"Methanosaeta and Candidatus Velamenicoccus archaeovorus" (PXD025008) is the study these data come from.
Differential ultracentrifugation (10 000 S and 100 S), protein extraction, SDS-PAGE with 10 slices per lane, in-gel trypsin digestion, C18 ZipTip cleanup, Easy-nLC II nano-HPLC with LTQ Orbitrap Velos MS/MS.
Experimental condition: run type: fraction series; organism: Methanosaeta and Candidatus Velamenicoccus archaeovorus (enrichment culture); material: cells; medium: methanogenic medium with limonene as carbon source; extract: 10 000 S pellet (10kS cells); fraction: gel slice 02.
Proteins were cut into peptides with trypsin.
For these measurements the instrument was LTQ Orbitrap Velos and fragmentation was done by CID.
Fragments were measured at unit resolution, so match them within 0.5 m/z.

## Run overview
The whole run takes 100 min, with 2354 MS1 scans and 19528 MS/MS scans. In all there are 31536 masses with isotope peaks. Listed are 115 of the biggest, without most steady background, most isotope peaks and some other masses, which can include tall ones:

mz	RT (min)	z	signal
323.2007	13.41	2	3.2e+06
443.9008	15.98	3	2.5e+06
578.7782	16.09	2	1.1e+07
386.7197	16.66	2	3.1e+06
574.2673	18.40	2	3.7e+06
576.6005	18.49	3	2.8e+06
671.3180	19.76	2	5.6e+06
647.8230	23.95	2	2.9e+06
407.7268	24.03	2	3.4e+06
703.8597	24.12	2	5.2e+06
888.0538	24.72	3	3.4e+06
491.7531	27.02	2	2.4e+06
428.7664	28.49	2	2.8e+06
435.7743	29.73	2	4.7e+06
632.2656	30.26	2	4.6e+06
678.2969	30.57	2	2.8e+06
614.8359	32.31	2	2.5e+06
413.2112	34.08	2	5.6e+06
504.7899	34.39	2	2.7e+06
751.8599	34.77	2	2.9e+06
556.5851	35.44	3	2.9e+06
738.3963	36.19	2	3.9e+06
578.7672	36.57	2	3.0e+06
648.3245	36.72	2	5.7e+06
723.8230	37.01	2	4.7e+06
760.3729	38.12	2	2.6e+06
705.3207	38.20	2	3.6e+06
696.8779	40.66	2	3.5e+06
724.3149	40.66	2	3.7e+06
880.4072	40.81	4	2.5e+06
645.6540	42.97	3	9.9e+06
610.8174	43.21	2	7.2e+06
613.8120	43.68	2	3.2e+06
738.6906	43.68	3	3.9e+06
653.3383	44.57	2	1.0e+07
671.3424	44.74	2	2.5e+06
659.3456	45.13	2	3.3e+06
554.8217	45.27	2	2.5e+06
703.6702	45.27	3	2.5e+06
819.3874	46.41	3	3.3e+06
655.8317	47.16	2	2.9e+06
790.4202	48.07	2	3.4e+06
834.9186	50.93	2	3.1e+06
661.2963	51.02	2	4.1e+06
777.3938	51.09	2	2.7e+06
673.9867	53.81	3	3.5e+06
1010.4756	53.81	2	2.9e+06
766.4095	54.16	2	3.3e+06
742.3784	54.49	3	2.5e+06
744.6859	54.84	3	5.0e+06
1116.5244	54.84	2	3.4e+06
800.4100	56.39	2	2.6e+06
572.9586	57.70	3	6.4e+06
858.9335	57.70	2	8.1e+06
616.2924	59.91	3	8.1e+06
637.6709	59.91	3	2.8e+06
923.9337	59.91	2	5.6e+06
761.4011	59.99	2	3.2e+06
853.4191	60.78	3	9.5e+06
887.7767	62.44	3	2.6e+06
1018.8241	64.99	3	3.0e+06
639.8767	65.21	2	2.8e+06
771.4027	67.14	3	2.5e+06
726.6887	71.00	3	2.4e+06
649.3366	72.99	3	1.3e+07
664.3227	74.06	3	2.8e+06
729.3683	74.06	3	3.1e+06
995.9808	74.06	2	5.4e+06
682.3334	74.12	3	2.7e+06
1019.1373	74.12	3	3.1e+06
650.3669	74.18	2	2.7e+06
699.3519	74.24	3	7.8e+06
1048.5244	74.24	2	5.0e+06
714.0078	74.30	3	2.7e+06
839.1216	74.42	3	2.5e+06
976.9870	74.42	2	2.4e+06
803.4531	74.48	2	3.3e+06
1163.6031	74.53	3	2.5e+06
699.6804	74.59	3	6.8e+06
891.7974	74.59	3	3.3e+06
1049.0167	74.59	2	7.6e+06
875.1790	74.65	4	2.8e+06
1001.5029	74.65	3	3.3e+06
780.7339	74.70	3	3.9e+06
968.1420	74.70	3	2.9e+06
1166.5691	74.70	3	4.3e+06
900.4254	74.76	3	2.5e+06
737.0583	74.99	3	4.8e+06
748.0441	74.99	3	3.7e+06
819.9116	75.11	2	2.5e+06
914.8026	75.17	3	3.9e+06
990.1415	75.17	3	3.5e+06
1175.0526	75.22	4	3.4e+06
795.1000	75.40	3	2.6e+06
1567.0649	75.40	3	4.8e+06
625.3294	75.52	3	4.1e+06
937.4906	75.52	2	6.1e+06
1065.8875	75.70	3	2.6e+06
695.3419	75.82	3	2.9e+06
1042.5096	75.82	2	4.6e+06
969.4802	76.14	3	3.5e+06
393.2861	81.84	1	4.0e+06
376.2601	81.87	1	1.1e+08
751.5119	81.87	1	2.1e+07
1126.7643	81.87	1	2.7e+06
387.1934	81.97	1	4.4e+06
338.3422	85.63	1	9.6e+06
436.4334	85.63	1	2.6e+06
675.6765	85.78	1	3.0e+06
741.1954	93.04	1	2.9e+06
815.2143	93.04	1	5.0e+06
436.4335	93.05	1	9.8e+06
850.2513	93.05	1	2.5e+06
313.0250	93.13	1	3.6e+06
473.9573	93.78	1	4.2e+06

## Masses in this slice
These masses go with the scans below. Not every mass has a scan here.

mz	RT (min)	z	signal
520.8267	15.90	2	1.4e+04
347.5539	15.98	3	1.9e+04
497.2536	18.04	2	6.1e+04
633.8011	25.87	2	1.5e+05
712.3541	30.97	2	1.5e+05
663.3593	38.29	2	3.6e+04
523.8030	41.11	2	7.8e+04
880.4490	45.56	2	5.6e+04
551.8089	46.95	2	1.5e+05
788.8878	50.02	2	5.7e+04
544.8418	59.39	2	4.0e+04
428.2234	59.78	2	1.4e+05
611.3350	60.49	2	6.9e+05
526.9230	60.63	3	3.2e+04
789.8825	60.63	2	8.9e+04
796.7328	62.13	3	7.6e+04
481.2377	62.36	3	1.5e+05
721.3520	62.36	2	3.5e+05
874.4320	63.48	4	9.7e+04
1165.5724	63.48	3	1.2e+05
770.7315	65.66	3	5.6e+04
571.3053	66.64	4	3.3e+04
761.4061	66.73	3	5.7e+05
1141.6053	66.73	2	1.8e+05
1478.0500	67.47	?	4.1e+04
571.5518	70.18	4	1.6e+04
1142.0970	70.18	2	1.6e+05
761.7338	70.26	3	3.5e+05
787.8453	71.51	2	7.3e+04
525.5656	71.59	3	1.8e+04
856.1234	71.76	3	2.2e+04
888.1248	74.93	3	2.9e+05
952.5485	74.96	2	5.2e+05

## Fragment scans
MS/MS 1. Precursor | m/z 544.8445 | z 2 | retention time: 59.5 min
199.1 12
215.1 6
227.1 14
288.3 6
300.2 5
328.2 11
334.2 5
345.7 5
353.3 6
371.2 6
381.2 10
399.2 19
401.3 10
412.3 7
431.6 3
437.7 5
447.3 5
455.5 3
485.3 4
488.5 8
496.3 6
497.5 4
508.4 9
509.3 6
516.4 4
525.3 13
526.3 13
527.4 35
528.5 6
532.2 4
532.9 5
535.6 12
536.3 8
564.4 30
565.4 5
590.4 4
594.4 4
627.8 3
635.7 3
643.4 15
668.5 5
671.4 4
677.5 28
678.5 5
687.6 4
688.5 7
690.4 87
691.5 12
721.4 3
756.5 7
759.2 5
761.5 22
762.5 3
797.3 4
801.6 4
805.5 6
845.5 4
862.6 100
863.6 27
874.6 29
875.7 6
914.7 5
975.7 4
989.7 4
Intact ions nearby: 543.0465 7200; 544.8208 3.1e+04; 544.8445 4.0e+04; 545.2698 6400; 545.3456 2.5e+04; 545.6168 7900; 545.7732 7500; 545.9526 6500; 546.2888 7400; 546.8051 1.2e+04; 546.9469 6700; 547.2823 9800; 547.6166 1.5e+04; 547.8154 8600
Leading candidate: LLGQLYLLR, probability 0.99
Annotated peaks: 199.1 a2 | 227.1 b2 | 288.3 y2 | 401.3 y3 | 412.3 b4 | 488.5 y8^2+ | 508.4 b5-17 | 525.3 b5 | 564.4 y4 | 565.4 y4 isotope | 671.4 b6-17 | 677.5 y5 | 678.5 y5 isotope | 688.5 b6 | 801.6 b7 | 805.5 y6 | 845.5 y7-17 | 862.6 y7 | 863.6 y7 isotope | 914.7 b8 | 975.7 y8

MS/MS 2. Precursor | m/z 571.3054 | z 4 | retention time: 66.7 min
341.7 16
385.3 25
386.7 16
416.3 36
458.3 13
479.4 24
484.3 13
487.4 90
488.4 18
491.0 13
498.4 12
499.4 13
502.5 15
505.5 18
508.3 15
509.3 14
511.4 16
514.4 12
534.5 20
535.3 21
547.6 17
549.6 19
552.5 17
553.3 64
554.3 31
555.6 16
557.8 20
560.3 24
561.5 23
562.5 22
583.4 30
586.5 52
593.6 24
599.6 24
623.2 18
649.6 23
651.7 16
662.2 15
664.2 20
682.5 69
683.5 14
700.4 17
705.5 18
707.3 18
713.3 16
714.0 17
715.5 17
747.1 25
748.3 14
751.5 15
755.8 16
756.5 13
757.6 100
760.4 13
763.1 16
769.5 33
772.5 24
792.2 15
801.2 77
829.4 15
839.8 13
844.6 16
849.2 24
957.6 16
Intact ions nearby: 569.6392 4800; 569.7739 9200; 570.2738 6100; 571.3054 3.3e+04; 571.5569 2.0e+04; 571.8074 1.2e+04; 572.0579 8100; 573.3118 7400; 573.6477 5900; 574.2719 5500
Leading candidate: APTITVVSPNNGTEEWVAGLVK, probability 0.90
Annotated peaks: 416.3 y4 | 484.3 b5 | 487.4 y5 | 488.4 y5 isotope | 583.4 b6 | 586.5 y6 | 682.5 b7 | 683.5 b7 isotope | 751.5 b8-18 | 757.6 y14^2+ | 769.5 b8 | 772.5 y7 | 801.2 y15^2+ | 849.2 b16^2+

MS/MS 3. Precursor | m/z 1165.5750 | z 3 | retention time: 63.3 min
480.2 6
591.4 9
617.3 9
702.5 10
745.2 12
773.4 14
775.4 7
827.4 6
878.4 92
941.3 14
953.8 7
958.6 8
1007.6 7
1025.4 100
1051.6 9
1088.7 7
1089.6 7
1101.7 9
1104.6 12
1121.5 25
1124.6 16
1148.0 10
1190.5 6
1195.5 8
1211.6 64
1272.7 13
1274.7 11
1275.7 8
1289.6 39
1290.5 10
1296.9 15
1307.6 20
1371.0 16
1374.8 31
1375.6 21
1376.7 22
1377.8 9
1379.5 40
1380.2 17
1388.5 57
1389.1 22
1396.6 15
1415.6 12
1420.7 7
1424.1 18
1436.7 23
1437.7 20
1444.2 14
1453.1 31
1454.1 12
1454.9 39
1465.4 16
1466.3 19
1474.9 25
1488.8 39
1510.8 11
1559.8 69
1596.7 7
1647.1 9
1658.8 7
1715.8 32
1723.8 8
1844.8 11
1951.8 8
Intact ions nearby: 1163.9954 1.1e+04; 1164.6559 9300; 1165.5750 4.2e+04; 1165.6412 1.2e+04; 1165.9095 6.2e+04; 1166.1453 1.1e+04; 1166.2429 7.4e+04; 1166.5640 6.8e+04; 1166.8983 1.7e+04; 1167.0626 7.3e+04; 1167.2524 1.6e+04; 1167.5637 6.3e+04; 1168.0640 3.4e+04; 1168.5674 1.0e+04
Leading candidate: SFITVTAPNGGETINSGSTATITWNAQAIDGNTGK, probability 0.90
Annotated peaks: 591.4 y6 | 702.5 b7-18 | 745.2 y14^2+ | 775.4 y8 | 1051.6 b22-18^2+ | 1088.7 y11 | 1101.7 y22-18^2+ | 1274.7 y12 | 1296.9 b26^2+ | 1388.5 y28^2+ | 1396.6 b28^2+ | 1424.1 y29^2+ | 1453.1 b29^2+ | 1465.4 y30-18^2+ | 1488.8 y14 | 1715.8 b18-18

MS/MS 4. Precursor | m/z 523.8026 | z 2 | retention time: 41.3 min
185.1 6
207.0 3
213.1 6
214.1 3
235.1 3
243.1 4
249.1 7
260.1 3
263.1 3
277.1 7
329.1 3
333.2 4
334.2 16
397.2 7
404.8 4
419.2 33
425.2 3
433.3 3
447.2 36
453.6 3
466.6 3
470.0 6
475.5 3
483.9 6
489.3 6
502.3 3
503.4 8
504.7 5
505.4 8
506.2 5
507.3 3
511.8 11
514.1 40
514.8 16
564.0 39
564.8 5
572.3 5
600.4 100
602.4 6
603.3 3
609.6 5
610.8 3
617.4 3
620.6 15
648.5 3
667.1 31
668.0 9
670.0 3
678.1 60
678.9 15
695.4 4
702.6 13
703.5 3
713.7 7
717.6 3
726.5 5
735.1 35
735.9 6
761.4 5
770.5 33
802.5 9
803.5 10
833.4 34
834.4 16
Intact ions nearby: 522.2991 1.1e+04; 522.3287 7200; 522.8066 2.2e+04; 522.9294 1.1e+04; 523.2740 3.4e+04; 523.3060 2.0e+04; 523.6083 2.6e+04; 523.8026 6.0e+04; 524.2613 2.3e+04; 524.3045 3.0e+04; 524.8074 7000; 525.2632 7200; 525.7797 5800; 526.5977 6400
Leading candidate: LYGLPGATVR, probability 0.90
Annotated peaks: 249.1 a2 | 277.1 b2 | 334.2 b3 | 447.2 b4 | 503.4 y5 | 514.8 p-18^2+ | 600.4 y6 | 695.4 y7-18 | 770.5 y8

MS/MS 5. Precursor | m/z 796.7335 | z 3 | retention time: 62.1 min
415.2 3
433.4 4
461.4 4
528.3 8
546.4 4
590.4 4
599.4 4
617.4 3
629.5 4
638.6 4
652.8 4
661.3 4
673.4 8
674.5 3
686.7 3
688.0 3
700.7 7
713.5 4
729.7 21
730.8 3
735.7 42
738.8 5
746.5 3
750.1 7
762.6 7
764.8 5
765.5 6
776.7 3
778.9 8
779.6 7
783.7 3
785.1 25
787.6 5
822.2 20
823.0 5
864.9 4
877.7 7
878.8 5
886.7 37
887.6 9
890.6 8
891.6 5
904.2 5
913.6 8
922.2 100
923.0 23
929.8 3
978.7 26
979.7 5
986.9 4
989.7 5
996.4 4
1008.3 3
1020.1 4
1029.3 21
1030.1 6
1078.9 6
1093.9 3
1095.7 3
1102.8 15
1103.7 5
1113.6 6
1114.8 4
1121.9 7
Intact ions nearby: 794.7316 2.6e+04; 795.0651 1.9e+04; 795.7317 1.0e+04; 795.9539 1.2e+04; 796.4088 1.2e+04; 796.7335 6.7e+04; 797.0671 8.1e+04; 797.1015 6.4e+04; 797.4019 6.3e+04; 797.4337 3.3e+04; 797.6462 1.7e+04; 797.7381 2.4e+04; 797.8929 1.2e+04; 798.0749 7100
Leading candidate: AIFTLAENEDSAEVYHIVNPR, probability 0.99
Annotated peaks: 528.3 b5-18 | 546.4 b5 | 617.4 b6 | 729.7 y19-18^3+ or y19-17^3+ | 735.7 y6 or y19^3+ | 746.5 b7 | 822.2 y14^2+ | 886.7 y15^2+ | 922.2 y16^2+ | 978.7 y17^2+ | 1029.3 y18^2+ | 1102.8 y19^2+

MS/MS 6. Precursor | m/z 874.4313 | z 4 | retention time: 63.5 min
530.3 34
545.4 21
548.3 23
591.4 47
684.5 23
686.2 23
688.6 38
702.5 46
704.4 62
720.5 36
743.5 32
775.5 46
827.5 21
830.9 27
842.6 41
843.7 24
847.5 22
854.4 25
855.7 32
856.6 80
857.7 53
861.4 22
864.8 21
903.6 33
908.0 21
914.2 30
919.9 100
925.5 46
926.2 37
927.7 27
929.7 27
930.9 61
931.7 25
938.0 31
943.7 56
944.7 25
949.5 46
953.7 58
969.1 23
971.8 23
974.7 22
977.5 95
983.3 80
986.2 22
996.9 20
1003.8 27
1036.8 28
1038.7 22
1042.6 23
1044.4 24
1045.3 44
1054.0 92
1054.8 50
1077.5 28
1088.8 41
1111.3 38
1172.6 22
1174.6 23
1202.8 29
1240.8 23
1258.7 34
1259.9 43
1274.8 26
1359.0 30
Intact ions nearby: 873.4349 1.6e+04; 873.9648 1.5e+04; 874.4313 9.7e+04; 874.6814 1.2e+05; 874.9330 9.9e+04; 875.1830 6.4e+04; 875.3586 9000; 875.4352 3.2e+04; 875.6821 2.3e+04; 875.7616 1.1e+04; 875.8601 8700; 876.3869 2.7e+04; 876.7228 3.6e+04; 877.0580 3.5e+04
Same neutral mass as scan 3, in a different charge state and at about the same time. Recurring here: that scan's y6, y8 and y12.
Leading candidate: SFITVTAPNGGETINSGSTATITWNAQAIDGNTGK, probability 0.99
Annotated peaks: 530.3 b5-18 | 548.3 b5 | 591.4 y6 | 688.6 y13^2+ | 704.4 y7 | 720.5 b7 | 775.5 y8 | 903.6 y9 | 953.7 y19^2+ or b20^2+ | 974.7 y10 | 996.9 y20^2+ | 1054.0 y21^2+ | 1111.3 b23^2+ | 1174.6 b12 | 1274.8 y12

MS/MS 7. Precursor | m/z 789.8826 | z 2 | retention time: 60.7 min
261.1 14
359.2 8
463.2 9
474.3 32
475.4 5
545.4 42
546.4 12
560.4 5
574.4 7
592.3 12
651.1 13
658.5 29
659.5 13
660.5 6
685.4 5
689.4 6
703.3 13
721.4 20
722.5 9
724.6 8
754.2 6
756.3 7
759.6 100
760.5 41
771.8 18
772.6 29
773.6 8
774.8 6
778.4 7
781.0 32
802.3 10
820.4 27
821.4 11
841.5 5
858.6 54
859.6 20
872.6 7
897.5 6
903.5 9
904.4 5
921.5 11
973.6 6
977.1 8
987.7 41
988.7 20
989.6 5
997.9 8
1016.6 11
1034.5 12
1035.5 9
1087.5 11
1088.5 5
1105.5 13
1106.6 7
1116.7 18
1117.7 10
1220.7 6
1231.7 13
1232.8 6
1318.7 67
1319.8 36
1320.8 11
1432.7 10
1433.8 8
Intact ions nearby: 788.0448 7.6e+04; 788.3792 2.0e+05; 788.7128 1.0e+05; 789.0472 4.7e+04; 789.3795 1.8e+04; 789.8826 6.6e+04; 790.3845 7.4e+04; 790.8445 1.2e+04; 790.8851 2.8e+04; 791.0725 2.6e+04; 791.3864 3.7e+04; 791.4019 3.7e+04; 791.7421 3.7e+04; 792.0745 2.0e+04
Leading candidate: MESDEEVTLADLVK, probability 0.99
Annotated peaks: 261.1 b2 | 359.2 y3 | 463.2 b4 | 474.3 y4 | 475.4 y4 isotope | 545.4 y5 | 546.4 y5 isotope | 574.4 b5-18 | 592.3 b5 | 651.1 y12-18^2+ | 658.5 y6 | 659.5 y6 isotope | 703.3 b6-18 | 721.4 b6 | 722.5 b6 isotope | 724.6 y13^2+ | 759.6 y7 | 760.5 y7 isotope | 781.0 p-18^2+ | 802.3 b7-18 | 820.4 b7 | 821.4 b7 isotope | 841.5 y8-17 | 858.6 y8 | 859.6 y8 isotope | 903.5 b8-18 | 921.5 b8 | 987.7 y9 | 988.7 y9 isotope | 1016.6 b9-18 | 1034.5 b9 | 1035.5 b9 isotope | 1087.5 b10-18 | 1088.5 b10-18 isotope | 1105.5 b10 | 1106.6 b10 isotope | 1116.7 y10 | 1117.7 y10 isotope | 1220.7 b11 | 1231.7 y11 | 1232.8 y11 isotope | 1318.7 y12 | 1319.8 y12 isotope | 1432.7 b13 | 1433.8 b13 isotope

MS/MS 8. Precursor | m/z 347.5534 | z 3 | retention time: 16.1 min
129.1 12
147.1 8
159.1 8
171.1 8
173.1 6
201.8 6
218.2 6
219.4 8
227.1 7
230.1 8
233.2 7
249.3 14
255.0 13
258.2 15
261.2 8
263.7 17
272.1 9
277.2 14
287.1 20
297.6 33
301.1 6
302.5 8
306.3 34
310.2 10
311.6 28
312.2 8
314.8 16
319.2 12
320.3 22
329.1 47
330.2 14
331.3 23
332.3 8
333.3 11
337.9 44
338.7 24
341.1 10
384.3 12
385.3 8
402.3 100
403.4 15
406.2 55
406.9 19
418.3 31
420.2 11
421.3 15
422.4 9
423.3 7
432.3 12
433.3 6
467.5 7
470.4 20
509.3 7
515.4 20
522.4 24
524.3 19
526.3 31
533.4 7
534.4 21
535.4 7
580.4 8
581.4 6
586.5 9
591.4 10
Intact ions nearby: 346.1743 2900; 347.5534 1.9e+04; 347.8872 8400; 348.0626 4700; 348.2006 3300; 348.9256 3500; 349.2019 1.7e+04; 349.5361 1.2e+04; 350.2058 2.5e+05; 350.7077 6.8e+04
Leading candidate: TKPQAIALAK, probability 0.99
Annotated peaks: 147.1 y1 | 201.8 y4^2+ | 218.2 y2 | 230.1 b2 | 258.2 y5^2+ | 263.7 b5^2+ | 310.2 b3-17 | 320.3 b6^2+ | 331.3 y3 | 384.3 y4-18 | 402.3 y4 | 403.4 y4 isotope | 406.2 y8^2+ | 470.4 y9^2+ | 509.3 b5-17 | 515.4 y5 | 526.3 b5 | 586.5 y6

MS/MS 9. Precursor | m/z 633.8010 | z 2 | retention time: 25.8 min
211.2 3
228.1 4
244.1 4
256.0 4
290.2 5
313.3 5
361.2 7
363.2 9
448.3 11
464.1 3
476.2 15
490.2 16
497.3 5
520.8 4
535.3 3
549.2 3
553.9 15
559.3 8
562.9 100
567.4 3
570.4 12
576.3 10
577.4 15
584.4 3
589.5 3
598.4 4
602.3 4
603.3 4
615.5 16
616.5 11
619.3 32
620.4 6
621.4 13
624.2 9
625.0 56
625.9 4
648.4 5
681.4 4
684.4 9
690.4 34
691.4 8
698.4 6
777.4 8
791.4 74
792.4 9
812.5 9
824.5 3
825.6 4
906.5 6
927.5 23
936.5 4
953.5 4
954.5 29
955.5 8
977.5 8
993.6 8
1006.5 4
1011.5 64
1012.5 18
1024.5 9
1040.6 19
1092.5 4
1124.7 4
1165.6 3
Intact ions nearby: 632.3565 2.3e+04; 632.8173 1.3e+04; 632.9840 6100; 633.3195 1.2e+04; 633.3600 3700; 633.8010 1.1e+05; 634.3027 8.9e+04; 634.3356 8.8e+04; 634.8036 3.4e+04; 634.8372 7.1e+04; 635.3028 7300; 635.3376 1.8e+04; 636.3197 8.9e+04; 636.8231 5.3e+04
Leading candidate: AAIGYTAEEADR, probability 0.99
Annotated peaks: 290.2 y2 | 313.3 b4 | 361.2 y3 | 448.3 a5 | 476.2 b5 | 490.2 y4 | 553.9 y10-18^2+ | 559.3 b6-18 | 562.9 y10^2+ | 577.4 b6 | 598.4 y11^2+ | 602.3 y5-17 | 619.3 y5 | 625.0 p-18^2+ | 648.4 b7 | 690.4 y6 | 691.4 y6 isotope | 777.4 b8 | 791.4 y7 | 792.4 y7 isotope | 906.5 b9 | 936.5 y8-18 | 954.5 y8 | 955.5 y8 isotope | 977.5 b10 | 1011.5 y9 | 1012.5 y9 isotope | 1092.5 b11 | 1124.7 y10

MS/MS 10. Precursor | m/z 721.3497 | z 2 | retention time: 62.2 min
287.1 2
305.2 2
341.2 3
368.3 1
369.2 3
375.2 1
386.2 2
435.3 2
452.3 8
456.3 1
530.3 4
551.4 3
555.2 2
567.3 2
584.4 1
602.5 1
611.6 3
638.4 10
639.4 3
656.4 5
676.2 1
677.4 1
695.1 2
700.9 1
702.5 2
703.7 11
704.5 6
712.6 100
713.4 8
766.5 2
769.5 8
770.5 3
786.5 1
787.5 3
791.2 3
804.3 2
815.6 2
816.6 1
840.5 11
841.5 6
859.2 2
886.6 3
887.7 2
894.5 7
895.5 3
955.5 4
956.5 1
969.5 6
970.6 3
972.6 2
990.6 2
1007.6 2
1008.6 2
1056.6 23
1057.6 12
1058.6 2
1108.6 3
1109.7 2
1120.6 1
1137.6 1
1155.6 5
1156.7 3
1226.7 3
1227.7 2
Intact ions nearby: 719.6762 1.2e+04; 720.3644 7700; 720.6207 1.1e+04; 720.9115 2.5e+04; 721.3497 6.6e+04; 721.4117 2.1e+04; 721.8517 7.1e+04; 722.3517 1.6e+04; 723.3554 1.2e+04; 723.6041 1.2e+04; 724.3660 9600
Leading candidate: QSAVSEAMSVFTGK, probability 0.99
Annotated peaks: 305.2 y3 | 369.2 b4-17 | 386.2 b4 | 452.3 y4 | 551.4 y5 | 638.4 y6 | 639.4 y6 isotope | 656.4 b7-17 | 712.6 p-18^2+ | 769.5 y7 | 770.5 y7 isotope | 787.5 b8-17 | 840.5 y8 | 841.5 y8 isotope | 969.5 y9 | 970.6 y9 isotope | 990.6 b10 | 1056.6 y10 | 1057.6 y10 isotope | 1155.6 y11 | 1156.7 y11 isotope | 1226.7 y12 | 1227.7 y12 isotope

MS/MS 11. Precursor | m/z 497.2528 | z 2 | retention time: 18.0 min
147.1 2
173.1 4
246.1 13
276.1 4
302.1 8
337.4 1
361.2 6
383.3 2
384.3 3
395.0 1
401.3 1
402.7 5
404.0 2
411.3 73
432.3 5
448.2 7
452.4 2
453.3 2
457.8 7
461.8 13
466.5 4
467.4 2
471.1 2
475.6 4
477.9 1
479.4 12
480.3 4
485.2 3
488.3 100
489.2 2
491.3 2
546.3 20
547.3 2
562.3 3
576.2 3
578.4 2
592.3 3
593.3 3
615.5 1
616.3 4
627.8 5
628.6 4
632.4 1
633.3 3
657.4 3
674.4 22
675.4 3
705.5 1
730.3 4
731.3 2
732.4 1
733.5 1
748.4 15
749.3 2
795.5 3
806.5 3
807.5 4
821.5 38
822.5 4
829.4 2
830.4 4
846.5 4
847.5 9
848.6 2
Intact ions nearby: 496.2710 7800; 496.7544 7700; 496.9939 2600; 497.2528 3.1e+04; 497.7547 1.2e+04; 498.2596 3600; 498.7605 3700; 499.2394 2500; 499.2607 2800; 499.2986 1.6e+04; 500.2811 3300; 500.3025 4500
Leading candidate: ATFQNADVK, probability 0.99
Annotated peaks: 147.1 y1 | 173.1 b2 | 246.1 y2 | 302.1 b3-18 | 361.2 y3 | 411.3 y7^2+ | 432.3 y4 | 448.2 b4 | 461.8 y8^2+ | 488.3 p-18^2+ | 546.3 y5 | 547.3 y5 isotope | 562.3 b5 | 616.3 b6-17 | 633.3 b6 | 657.4 y6-17 | 674.4 y6 | 675.4 y6 isotope | 730.3 b7-18 | 748.4 b7 | 749.3 b7 isotope | 821.5 y7 | 822.5 y7 isotope | 829.4 b8-18 | 830.4 b8-17 | 847.5 b8 | 848.6 b8 isotope

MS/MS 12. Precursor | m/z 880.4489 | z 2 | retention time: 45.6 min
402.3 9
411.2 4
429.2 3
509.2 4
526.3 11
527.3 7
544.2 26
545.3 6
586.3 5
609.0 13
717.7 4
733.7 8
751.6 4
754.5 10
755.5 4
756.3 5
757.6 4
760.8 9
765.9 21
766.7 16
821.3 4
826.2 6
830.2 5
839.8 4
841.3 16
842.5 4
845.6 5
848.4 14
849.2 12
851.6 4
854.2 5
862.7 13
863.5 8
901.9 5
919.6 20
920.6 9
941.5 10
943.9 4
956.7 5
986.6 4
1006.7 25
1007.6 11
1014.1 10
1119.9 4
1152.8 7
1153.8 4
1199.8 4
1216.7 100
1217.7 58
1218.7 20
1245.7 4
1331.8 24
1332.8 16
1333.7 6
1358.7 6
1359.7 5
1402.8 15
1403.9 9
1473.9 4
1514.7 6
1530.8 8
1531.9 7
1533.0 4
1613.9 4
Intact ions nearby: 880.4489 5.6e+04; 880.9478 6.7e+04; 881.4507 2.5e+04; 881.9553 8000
Leading candidate: TQGAADPLSGEM[+15.9949]ALGVVK, probability 0.99
Annotated peaks: 402.3 y4 | 411.2 b5-18 | 429.2 b5 | 526.3 b6-18 | 544.2 b6 | 545.3 b6 isotope | 586.3 y6 | 609.0 y12^2+ | 733.7 y7 | 754.5 b8 | 755.5 b8 isotope | 765.9 y16^2+ | 830.2 y17^2+ | 845.6 y8-17 | 862.7 y8 | 863.5 y8 isotope | 919.6 y9 | 920.6 y9 isotope | 1006.7 y10 | 1007.6 y10 isotope | 1199.8 y12-17 | 1216.7 y12 | 1217.7 y12 isotope | 1245.7 b13 | 1331.8 y13 | 1332.8 y13 isotope | 1358.7 b14 | 1359.7 b14 isotope | 1402.8 y14 | 1403.9 y14 isotope | 1473.9 y15 | 1514.7 b16 | 1530.8 y16 | 1531.9 y16 isotope | 1613.9 b17

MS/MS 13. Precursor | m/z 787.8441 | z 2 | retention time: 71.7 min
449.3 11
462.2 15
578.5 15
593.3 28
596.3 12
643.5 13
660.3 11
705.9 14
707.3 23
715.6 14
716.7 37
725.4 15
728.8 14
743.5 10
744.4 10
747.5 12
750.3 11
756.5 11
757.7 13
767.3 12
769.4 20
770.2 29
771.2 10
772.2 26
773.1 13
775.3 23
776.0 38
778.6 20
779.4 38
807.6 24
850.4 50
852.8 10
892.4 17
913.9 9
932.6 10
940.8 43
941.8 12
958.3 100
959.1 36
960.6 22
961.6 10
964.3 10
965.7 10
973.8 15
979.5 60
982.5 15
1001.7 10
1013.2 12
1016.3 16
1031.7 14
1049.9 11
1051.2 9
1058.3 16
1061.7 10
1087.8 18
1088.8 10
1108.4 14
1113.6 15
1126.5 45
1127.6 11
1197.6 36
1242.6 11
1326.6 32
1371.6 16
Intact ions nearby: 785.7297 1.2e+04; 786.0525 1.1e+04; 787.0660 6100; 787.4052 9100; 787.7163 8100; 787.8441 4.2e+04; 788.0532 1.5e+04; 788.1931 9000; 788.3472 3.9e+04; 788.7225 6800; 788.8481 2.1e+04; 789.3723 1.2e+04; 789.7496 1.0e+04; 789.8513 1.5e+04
Leading candidate: TFEAFEAWMEEGK, probability 0.99
Annotated peaks: 449.3 b4 | 462.2 y4 | 593.3 y5 | 596.3 b5 | 707.3 b6-18 | 725.4 b6 | 779.4 y6 | 850.4 y7 | 979.5 y8 | 982.5 b8 | 1113.6 b9 | 1126.5 y9 | 1127.6 y9 isotope | 1197.6 y10 | 1242.6 b10 | 1326.6 y11 | 1371.6 b11

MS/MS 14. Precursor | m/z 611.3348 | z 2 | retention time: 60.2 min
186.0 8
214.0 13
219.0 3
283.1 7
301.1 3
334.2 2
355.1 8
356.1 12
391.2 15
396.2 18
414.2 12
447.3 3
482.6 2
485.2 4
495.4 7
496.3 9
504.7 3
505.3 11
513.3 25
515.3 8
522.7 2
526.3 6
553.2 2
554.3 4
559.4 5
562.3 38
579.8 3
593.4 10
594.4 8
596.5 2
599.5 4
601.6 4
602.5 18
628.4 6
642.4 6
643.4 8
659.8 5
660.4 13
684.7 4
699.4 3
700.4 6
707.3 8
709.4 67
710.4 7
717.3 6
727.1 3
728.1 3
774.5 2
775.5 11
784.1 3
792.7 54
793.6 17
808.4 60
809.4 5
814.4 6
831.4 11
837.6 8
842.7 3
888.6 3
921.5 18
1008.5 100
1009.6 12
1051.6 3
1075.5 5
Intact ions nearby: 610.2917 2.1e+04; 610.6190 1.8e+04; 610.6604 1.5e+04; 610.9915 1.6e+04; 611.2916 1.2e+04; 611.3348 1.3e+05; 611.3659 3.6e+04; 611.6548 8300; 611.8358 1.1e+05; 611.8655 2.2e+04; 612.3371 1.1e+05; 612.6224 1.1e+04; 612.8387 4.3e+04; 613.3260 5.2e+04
Leading candidate: NVSLVFGNPFK, probability 0.99
Annotated peaks: 186.0 a2 | 214.0 b2 | 283.1 b3-18 | 301.1 b3 | 355.1 y6^2+ | 391.2 y3 | 396.2 b4-18 | 414.2 b4 | 495.4 b5-18 | 496.3 b5-17 | 505.3 y4 | 513.3 b5 | 554.3 y10^2+ | 562.3 y5 | 602.5 p-18^2+ | 642.4 b6-18 | 643.4 b6-17 | 660.4 b6 | 699.4 b7-18 | 700.4 b7-17 | 709.4 y6 | 710.4 y6 isotope | 717.3 b7 | 808.4 y7 | 809.4 y7 isotope | 814.4 b8-17 | 831.4 b8 | 921.5 y8 | 1008.5 y9 | 1009.6 y9 isotope | 1075.5 b10

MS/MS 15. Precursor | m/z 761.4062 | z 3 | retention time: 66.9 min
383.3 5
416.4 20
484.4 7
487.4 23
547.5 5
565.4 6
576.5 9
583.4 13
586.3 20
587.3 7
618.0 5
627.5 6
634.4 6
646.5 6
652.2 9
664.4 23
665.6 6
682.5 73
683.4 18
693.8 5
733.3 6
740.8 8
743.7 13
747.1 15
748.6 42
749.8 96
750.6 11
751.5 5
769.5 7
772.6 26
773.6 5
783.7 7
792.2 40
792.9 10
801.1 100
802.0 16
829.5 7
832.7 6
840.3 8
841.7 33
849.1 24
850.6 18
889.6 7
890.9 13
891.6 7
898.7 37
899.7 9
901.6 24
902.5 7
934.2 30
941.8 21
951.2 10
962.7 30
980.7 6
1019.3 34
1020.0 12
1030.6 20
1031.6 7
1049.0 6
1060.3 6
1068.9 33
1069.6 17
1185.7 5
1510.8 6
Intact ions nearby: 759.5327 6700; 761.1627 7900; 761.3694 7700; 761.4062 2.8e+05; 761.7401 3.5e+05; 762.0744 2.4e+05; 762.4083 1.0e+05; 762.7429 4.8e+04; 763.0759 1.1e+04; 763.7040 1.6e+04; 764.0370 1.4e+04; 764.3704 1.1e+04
Same neutral mass as scan 2, in a different charge state and at about the same time. The peaks in common include scan 2's b7, b8, b16^2+, y4, y5, y6, y7 and y15^2+.
Leading candidate: APTITVVSPNNGTEEWVAGLVK, probability 0.99
Annotated peaks: 383.3 b4 | 416.4 y4 | 484.4 b5 | 487.4 y5 | 565.4 b6-18 | 576.5 b12^2+ | 583.4 b6 | 586.3 y6 | 587.3 y6 isotope | 618.0 b13-18^2+ | 652.2 y12^2+ | 664.4 b7-18 | 665.6 b7-18 isotope | 682.5 b7 | 683.4 b7 isotope | 747.1 b15-18^2+ | 748.6 y14-18^2+ | 769.5 b8 | 772.6 y7 | 773.6 y7 isotope | 792.2 y15-18^2+ | 801.1 y15^2+ | 841.7 y16-18^2+ | 849.1 b16^2+ | 850.6 y16^2+ | 889.6 b17-18^2+ | 890.9 y17-18^2+ | 898.7 b17^2+ | 901.6 y8 | 902.5 y8 isotope | 934.2 b18^2+ | 962.7 b19^2+ | 980.7 b10 | 1019.3 b20^2+ | 1030.6 y9 | 1031.6 y9 isotope | 1068.9 b21^2+ | 1510.8 b15

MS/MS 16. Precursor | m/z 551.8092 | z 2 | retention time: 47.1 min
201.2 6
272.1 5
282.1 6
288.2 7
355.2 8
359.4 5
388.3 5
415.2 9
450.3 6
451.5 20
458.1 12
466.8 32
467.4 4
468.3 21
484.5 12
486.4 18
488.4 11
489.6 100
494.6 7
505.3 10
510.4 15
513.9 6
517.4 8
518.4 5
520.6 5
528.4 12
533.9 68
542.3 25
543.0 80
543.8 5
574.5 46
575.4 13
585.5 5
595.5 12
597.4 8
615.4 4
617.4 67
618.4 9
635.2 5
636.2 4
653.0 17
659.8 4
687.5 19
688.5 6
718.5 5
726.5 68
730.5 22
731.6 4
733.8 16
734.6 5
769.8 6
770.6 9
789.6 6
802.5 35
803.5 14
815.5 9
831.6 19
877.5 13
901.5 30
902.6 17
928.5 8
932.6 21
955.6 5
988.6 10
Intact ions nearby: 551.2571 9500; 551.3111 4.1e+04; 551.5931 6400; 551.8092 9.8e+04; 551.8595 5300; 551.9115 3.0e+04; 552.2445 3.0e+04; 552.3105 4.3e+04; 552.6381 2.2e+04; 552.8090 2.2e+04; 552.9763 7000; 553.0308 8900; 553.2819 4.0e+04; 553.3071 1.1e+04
Leading candidate: GITTIEEALR, probability 0.99
Annotated peaks: 272.1 b3 | 288.2 y2 | 359.4 y3 | 466.8 y8^2+ | 468.3 b5-18 | 486.4 b5 | 488.4 y4 | 543.0 p-18^2+ | 597.4 b6-18 | 615.4 b6 | 617.4 y5 | 618.4 y5 isotope | 726.5 b7-18 | 730.5 y6 | 731.6 y6 isotope | 815.5 b8 | 831.6 y7 | 928.5 b9 | 932.6 y8

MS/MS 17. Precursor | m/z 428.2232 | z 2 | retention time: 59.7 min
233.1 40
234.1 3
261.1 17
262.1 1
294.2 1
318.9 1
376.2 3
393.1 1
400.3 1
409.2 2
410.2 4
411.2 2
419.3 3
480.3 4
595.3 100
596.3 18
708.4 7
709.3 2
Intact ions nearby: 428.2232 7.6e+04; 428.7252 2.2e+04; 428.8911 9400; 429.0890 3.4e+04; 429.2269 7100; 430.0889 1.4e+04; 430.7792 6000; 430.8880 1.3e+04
Leading candidate: no peptide assigned

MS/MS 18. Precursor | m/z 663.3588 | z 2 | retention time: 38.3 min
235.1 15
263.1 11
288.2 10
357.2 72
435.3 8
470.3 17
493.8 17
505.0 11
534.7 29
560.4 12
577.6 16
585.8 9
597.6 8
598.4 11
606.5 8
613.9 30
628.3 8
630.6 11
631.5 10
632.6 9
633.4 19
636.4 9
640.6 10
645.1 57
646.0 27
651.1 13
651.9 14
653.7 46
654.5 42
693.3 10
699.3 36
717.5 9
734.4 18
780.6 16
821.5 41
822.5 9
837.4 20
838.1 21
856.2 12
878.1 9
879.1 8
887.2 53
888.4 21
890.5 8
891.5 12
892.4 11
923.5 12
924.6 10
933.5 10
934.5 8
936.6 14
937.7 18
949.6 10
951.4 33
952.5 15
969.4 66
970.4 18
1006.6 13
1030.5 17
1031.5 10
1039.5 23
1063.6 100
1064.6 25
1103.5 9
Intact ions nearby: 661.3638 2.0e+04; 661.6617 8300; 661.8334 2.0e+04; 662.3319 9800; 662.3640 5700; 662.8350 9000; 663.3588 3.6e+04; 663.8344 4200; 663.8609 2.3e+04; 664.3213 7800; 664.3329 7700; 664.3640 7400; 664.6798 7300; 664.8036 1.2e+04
Leading candidate: VYGGQSTYIPLK, probability 0.99
Annotated peaks: 235.1 a2 | 263.1 b2 | 357.2 y3 | 470.3 y4 | 613.9 y11^2+ | 633.4 y5 | 693.3 b7 | 734.4 y6 | 821.5 y7 | 822.5 y7 isotope | 949.6 y8 | 951.4 b9-18 | 969.4 b9 | 970.4 b9 isotope | 1006.6 y9 | 1063.6 y10 | 1064.6 y10 isotope

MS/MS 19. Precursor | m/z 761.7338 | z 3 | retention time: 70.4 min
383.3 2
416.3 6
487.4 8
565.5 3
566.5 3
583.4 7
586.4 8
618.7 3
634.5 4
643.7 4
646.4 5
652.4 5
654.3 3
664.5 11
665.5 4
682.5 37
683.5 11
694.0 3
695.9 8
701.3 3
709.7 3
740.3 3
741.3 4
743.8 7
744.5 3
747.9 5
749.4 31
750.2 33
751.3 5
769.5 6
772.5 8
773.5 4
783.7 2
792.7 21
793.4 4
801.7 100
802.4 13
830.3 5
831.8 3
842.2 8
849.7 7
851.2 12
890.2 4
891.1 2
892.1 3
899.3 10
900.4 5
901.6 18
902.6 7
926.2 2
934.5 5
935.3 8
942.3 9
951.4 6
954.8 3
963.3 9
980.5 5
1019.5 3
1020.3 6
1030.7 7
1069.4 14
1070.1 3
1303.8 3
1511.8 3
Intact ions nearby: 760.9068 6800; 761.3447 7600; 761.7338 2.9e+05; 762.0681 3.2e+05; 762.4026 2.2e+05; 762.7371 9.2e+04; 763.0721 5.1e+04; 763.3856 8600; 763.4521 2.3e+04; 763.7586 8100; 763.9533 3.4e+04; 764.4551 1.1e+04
Compared with scan 15, the neutral mass is about 0.98 Da heavier. Shared peaks include scan 15's b21^2+, y4, y5, y6, y7, y8, y9 and y12^2+.
Leading candidate: APTITVVSPNN[+0.9840]GTEEWVAGLVK, probability 0.95
Annotated peaks: 383.3 b4 | 416.3 y4 | 487.4 y5 | 565.5 b6-18 | 583.4 b6 | 586.4 y6 | 652.4 y12^2+ | 664.5 b7-18 | 665.5 b7-18 isotope | 682.5 b7 | 683.5 b7 isotope | 769.5 b8 | 772.5 y7 | 773.5 y7 isotope | 792.7 y15-18^2+ | 801.7 y15^2+ | 842.2 y16-18^2+ | 851.2 y16^2+ | 899.3 b17^2+ | 901.6 y8 | 902.6 y8 isotope | 934.5 b18^2+ | 942.3 y18-18^2+ | 963.3 b19^2+ | 980.5 b10 | 1030.7 y9 | 1069.4 b21^2+ | 1303.8 y12 | 1511.8 b15

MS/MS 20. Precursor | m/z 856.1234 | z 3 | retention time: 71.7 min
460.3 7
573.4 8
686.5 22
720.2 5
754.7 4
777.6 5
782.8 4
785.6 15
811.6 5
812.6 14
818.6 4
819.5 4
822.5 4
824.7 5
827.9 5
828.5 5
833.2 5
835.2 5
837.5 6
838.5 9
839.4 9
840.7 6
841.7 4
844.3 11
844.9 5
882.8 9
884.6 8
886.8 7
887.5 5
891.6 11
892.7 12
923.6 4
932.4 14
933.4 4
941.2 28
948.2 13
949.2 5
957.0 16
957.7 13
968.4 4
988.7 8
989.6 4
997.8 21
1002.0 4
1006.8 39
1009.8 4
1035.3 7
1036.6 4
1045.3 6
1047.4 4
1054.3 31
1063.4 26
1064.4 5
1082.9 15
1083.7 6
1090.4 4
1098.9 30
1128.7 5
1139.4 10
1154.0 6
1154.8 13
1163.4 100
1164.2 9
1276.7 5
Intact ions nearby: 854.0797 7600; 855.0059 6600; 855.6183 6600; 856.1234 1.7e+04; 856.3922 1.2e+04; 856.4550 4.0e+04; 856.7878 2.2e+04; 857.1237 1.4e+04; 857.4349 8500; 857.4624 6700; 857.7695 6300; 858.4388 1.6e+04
Leading candidate: IQEALVEEFHLENQTVLLGIDR, probability 0.99
Annotated peaks: 460.3 y4 | 573.4 y5 | 686.5 y6 | 754.7 y13^2+ | 785.6 y7 | 891.6 b15^2+ | 892.7 y15^2+ | 932.4 b16-18^2+ or b16-17^2+ | 941.2 b16^2+ | 948.2 y16-18^2+ | 957.0 y16^2+ | 997.8 b17^2+ or y17-18^2+ | 1006.8 y17^2+ | 1054.3 b18^2+ | 1063.4 y18^2+ | 1082.9 b19^2+ | 1098.9 y19^2+ | 1128.7 y10 | 1139.4 b20^2+ | 1163.4 y20^2+

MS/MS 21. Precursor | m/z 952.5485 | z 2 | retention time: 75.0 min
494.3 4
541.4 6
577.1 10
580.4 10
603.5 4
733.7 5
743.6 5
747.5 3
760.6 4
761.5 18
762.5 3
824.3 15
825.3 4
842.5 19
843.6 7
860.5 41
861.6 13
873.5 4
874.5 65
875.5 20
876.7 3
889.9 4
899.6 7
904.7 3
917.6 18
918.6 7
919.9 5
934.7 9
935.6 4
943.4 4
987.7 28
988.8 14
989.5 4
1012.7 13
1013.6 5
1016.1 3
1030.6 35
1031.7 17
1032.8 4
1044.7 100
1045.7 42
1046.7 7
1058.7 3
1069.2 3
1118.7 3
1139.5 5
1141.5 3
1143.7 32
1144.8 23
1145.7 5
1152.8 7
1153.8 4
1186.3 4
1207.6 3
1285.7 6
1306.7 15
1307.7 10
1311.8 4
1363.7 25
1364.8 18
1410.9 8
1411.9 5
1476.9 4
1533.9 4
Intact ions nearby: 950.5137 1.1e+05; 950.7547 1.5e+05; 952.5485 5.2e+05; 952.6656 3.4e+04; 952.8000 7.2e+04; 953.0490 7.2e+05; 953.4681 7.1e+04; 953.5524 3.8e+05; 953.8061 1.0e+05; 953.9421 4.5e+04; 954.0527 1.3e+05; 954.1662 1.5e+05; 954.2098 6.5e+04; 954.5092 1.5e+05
Leading candidate: SAVIGLGYVGLPLAVEFAK, probability 0.99
Annotated peaks: 494.3 y4 | 541.4 b6 | 580.4 b7-18 | 743.6 b8-18 | 761.5 b8 | 762.5 b8 isotope | 824.3 y16^2+ | 842.5 b9-18 | 843.6 b9-18 isotope | 860.5 b9 | 861.6 b9 isotope | 874.5 y8 | 875.5 y8 isotope | 899.6 b10-18 | 917.6 b10 | 918.6 b10 isotope | 987.7 y9 | 988.8 y9 isotope | 1012.7 b11-18 | 1013.6 b11-18 isotope | 1030.6 b11 | 1031.7 b11 isotope | 1044.7 y10 | 1045.7 y10 isotope | 1143.7 y11 | 1144.8 y11 isotope | 1306.7 y12 | 1307.7 y12 isotope | 1311.8 b14 | 1363.7 y13 | 1364.8 y13 isotope | 1410.9 b15 | 1411.9 b15 isotope | 1476.9 y14 | 1533.9 y15

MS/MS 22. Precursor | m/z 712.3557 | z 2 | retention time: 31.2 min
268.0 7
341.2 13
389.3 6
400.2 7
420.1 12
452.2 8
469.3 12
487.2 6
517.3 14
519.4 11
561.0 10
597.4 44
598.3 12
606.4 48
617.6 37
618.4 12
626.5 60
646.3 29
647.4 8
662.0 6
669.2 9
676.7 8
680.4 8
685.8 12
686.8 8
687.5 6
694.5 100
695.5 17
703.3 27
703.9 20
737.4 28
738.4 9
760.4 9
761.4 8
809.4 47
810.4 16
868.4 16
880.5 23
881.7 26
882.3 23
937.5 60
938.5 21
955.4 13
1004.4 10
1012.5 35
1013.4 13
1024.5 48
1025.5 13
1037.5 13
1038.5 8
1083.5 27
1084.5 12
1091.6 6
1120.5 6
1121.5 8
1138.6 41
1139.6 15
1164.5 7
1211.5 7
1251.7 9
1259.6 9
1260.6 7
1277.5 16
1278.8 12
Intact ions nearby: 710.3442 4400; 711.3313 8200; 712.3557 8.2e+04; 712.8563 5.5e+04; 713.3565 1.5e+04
Leading candidate: ATINSGAYEQEIK, probability 0.99
Annotated peaks: 268.0 b3-18 | 389.3 y3 | 400.2 b4 | 469.3 b5-18 | 487.2 b5 | 517.3 y4 | 597.4 b7-18 | 626.5 y11^2+ | 646.3 y5 | 647.4 y5 isotope | 703.3 p-18^2+ | 760.4 b8-18 | 809.4 y6 | 810.4 y6 isotope | 880.5 y7 | 937.5 y8 | 938.5 y8 isotope | 1024.5 y9 | 1025.5 y9 isotope | 1120.5 y10-18 | 1121.5 y10-17 | 1138.6 y10 | 1139.6 y10 isotope | 1164.5 b11 | 1251.7 y11 | 1259.6 b12-18 | 1277.5 b12

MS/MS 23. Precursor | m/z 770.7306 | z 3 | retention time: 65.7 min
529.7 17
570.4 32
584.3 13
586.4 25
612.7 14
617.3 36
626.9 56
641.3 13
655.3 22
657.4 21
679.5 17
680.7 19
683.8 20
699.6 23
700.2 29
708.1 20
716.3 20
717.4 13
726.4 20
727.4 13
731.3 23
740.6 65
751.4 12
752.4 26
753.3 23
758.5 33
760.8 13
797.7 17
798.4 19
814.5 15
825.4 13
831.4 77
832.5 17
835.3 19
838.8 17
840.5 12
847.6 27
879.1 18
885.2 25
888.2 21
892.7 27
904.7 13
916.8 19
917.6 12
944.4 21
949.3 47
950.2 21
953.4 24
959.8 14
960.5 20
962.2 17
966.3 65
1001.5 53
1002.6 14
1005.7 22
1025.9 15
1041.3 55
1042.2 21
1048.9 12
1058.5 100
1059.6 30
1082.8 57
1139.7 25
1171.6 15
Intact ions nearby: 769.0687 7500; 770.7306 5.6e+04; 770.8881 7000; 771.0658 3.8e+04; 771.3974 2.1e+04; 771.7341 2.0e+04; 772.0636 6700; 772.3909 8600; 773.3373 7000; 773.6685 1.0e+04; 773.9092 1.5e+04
Leading candidate: not identified

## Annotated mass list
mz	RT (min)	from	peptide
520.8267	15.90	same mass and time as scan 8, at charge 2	TKPQAIALAK
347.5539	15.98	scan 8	TKPQAIALAK
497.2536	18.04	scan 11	ATFQNADVK
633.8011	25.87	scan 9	AAIGYTAEEADR
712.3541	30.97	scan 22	ATINSGAYEQEIK
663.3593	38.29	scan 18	VYGGQSTYIPLK
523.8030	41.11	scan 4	LYGLPGATVR
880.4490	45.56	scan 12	TQGAADPLSGEM[+15.9949]ALGVVK
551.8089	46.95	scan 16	GITTIEEALR
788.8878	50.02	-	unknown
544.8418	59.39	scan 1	LLGQLYLLR
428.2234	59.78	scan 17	unknown
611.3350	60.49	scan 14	NVSLVFGNPFK
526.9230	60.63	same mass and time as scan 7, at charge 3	MESDEEVTLADLVK
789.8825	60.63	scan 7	MESDEEVTLADLVK
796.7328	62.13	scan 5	AIFTLAENEDSAEVYHIVNPR
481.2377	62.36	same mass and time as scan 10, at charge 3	QSAVSEAMSVFTGK
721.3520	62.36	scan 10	QSAVSEAMSVFTGK
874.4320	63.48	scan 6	SFITVTAPNGGETINSGSTATITWNAQAIDGNTGK
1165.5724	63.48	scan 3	SFITVTAPNGGETINSGSTATITWNAQAIDGNTGK
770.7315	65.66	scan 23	unknown
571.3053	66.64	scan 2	APTITVVSPNNGTEEWVAGLVK
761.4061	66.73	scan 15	APTITVVSPNNGTEEWVAGLVK
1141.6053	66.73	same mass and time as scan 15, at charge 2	APTITVVSPNNGTEEWVAGLVK
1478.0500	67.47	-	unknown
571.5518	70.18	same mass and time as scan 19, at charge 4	APTITVVSPNN[+0.9840]GTEEWVAGLVK
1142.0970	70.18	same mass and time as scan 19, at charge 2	APTITVVSPNN[+0.9840]GTEEWVAGLVK
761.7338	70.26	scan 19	APTITVVSPNN[+0.9840]GTEEWVAGLVK
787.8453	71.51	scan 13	TFEAFEAWMEEGK
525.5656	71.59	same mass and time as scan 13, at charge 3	TFEAFEAWMEEGK
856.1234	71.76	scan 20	IQEALVEEFHLENQTVLLGIDR
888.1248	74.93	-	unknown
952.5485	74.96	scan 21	SAVIGLGYVGLPLAVEFAK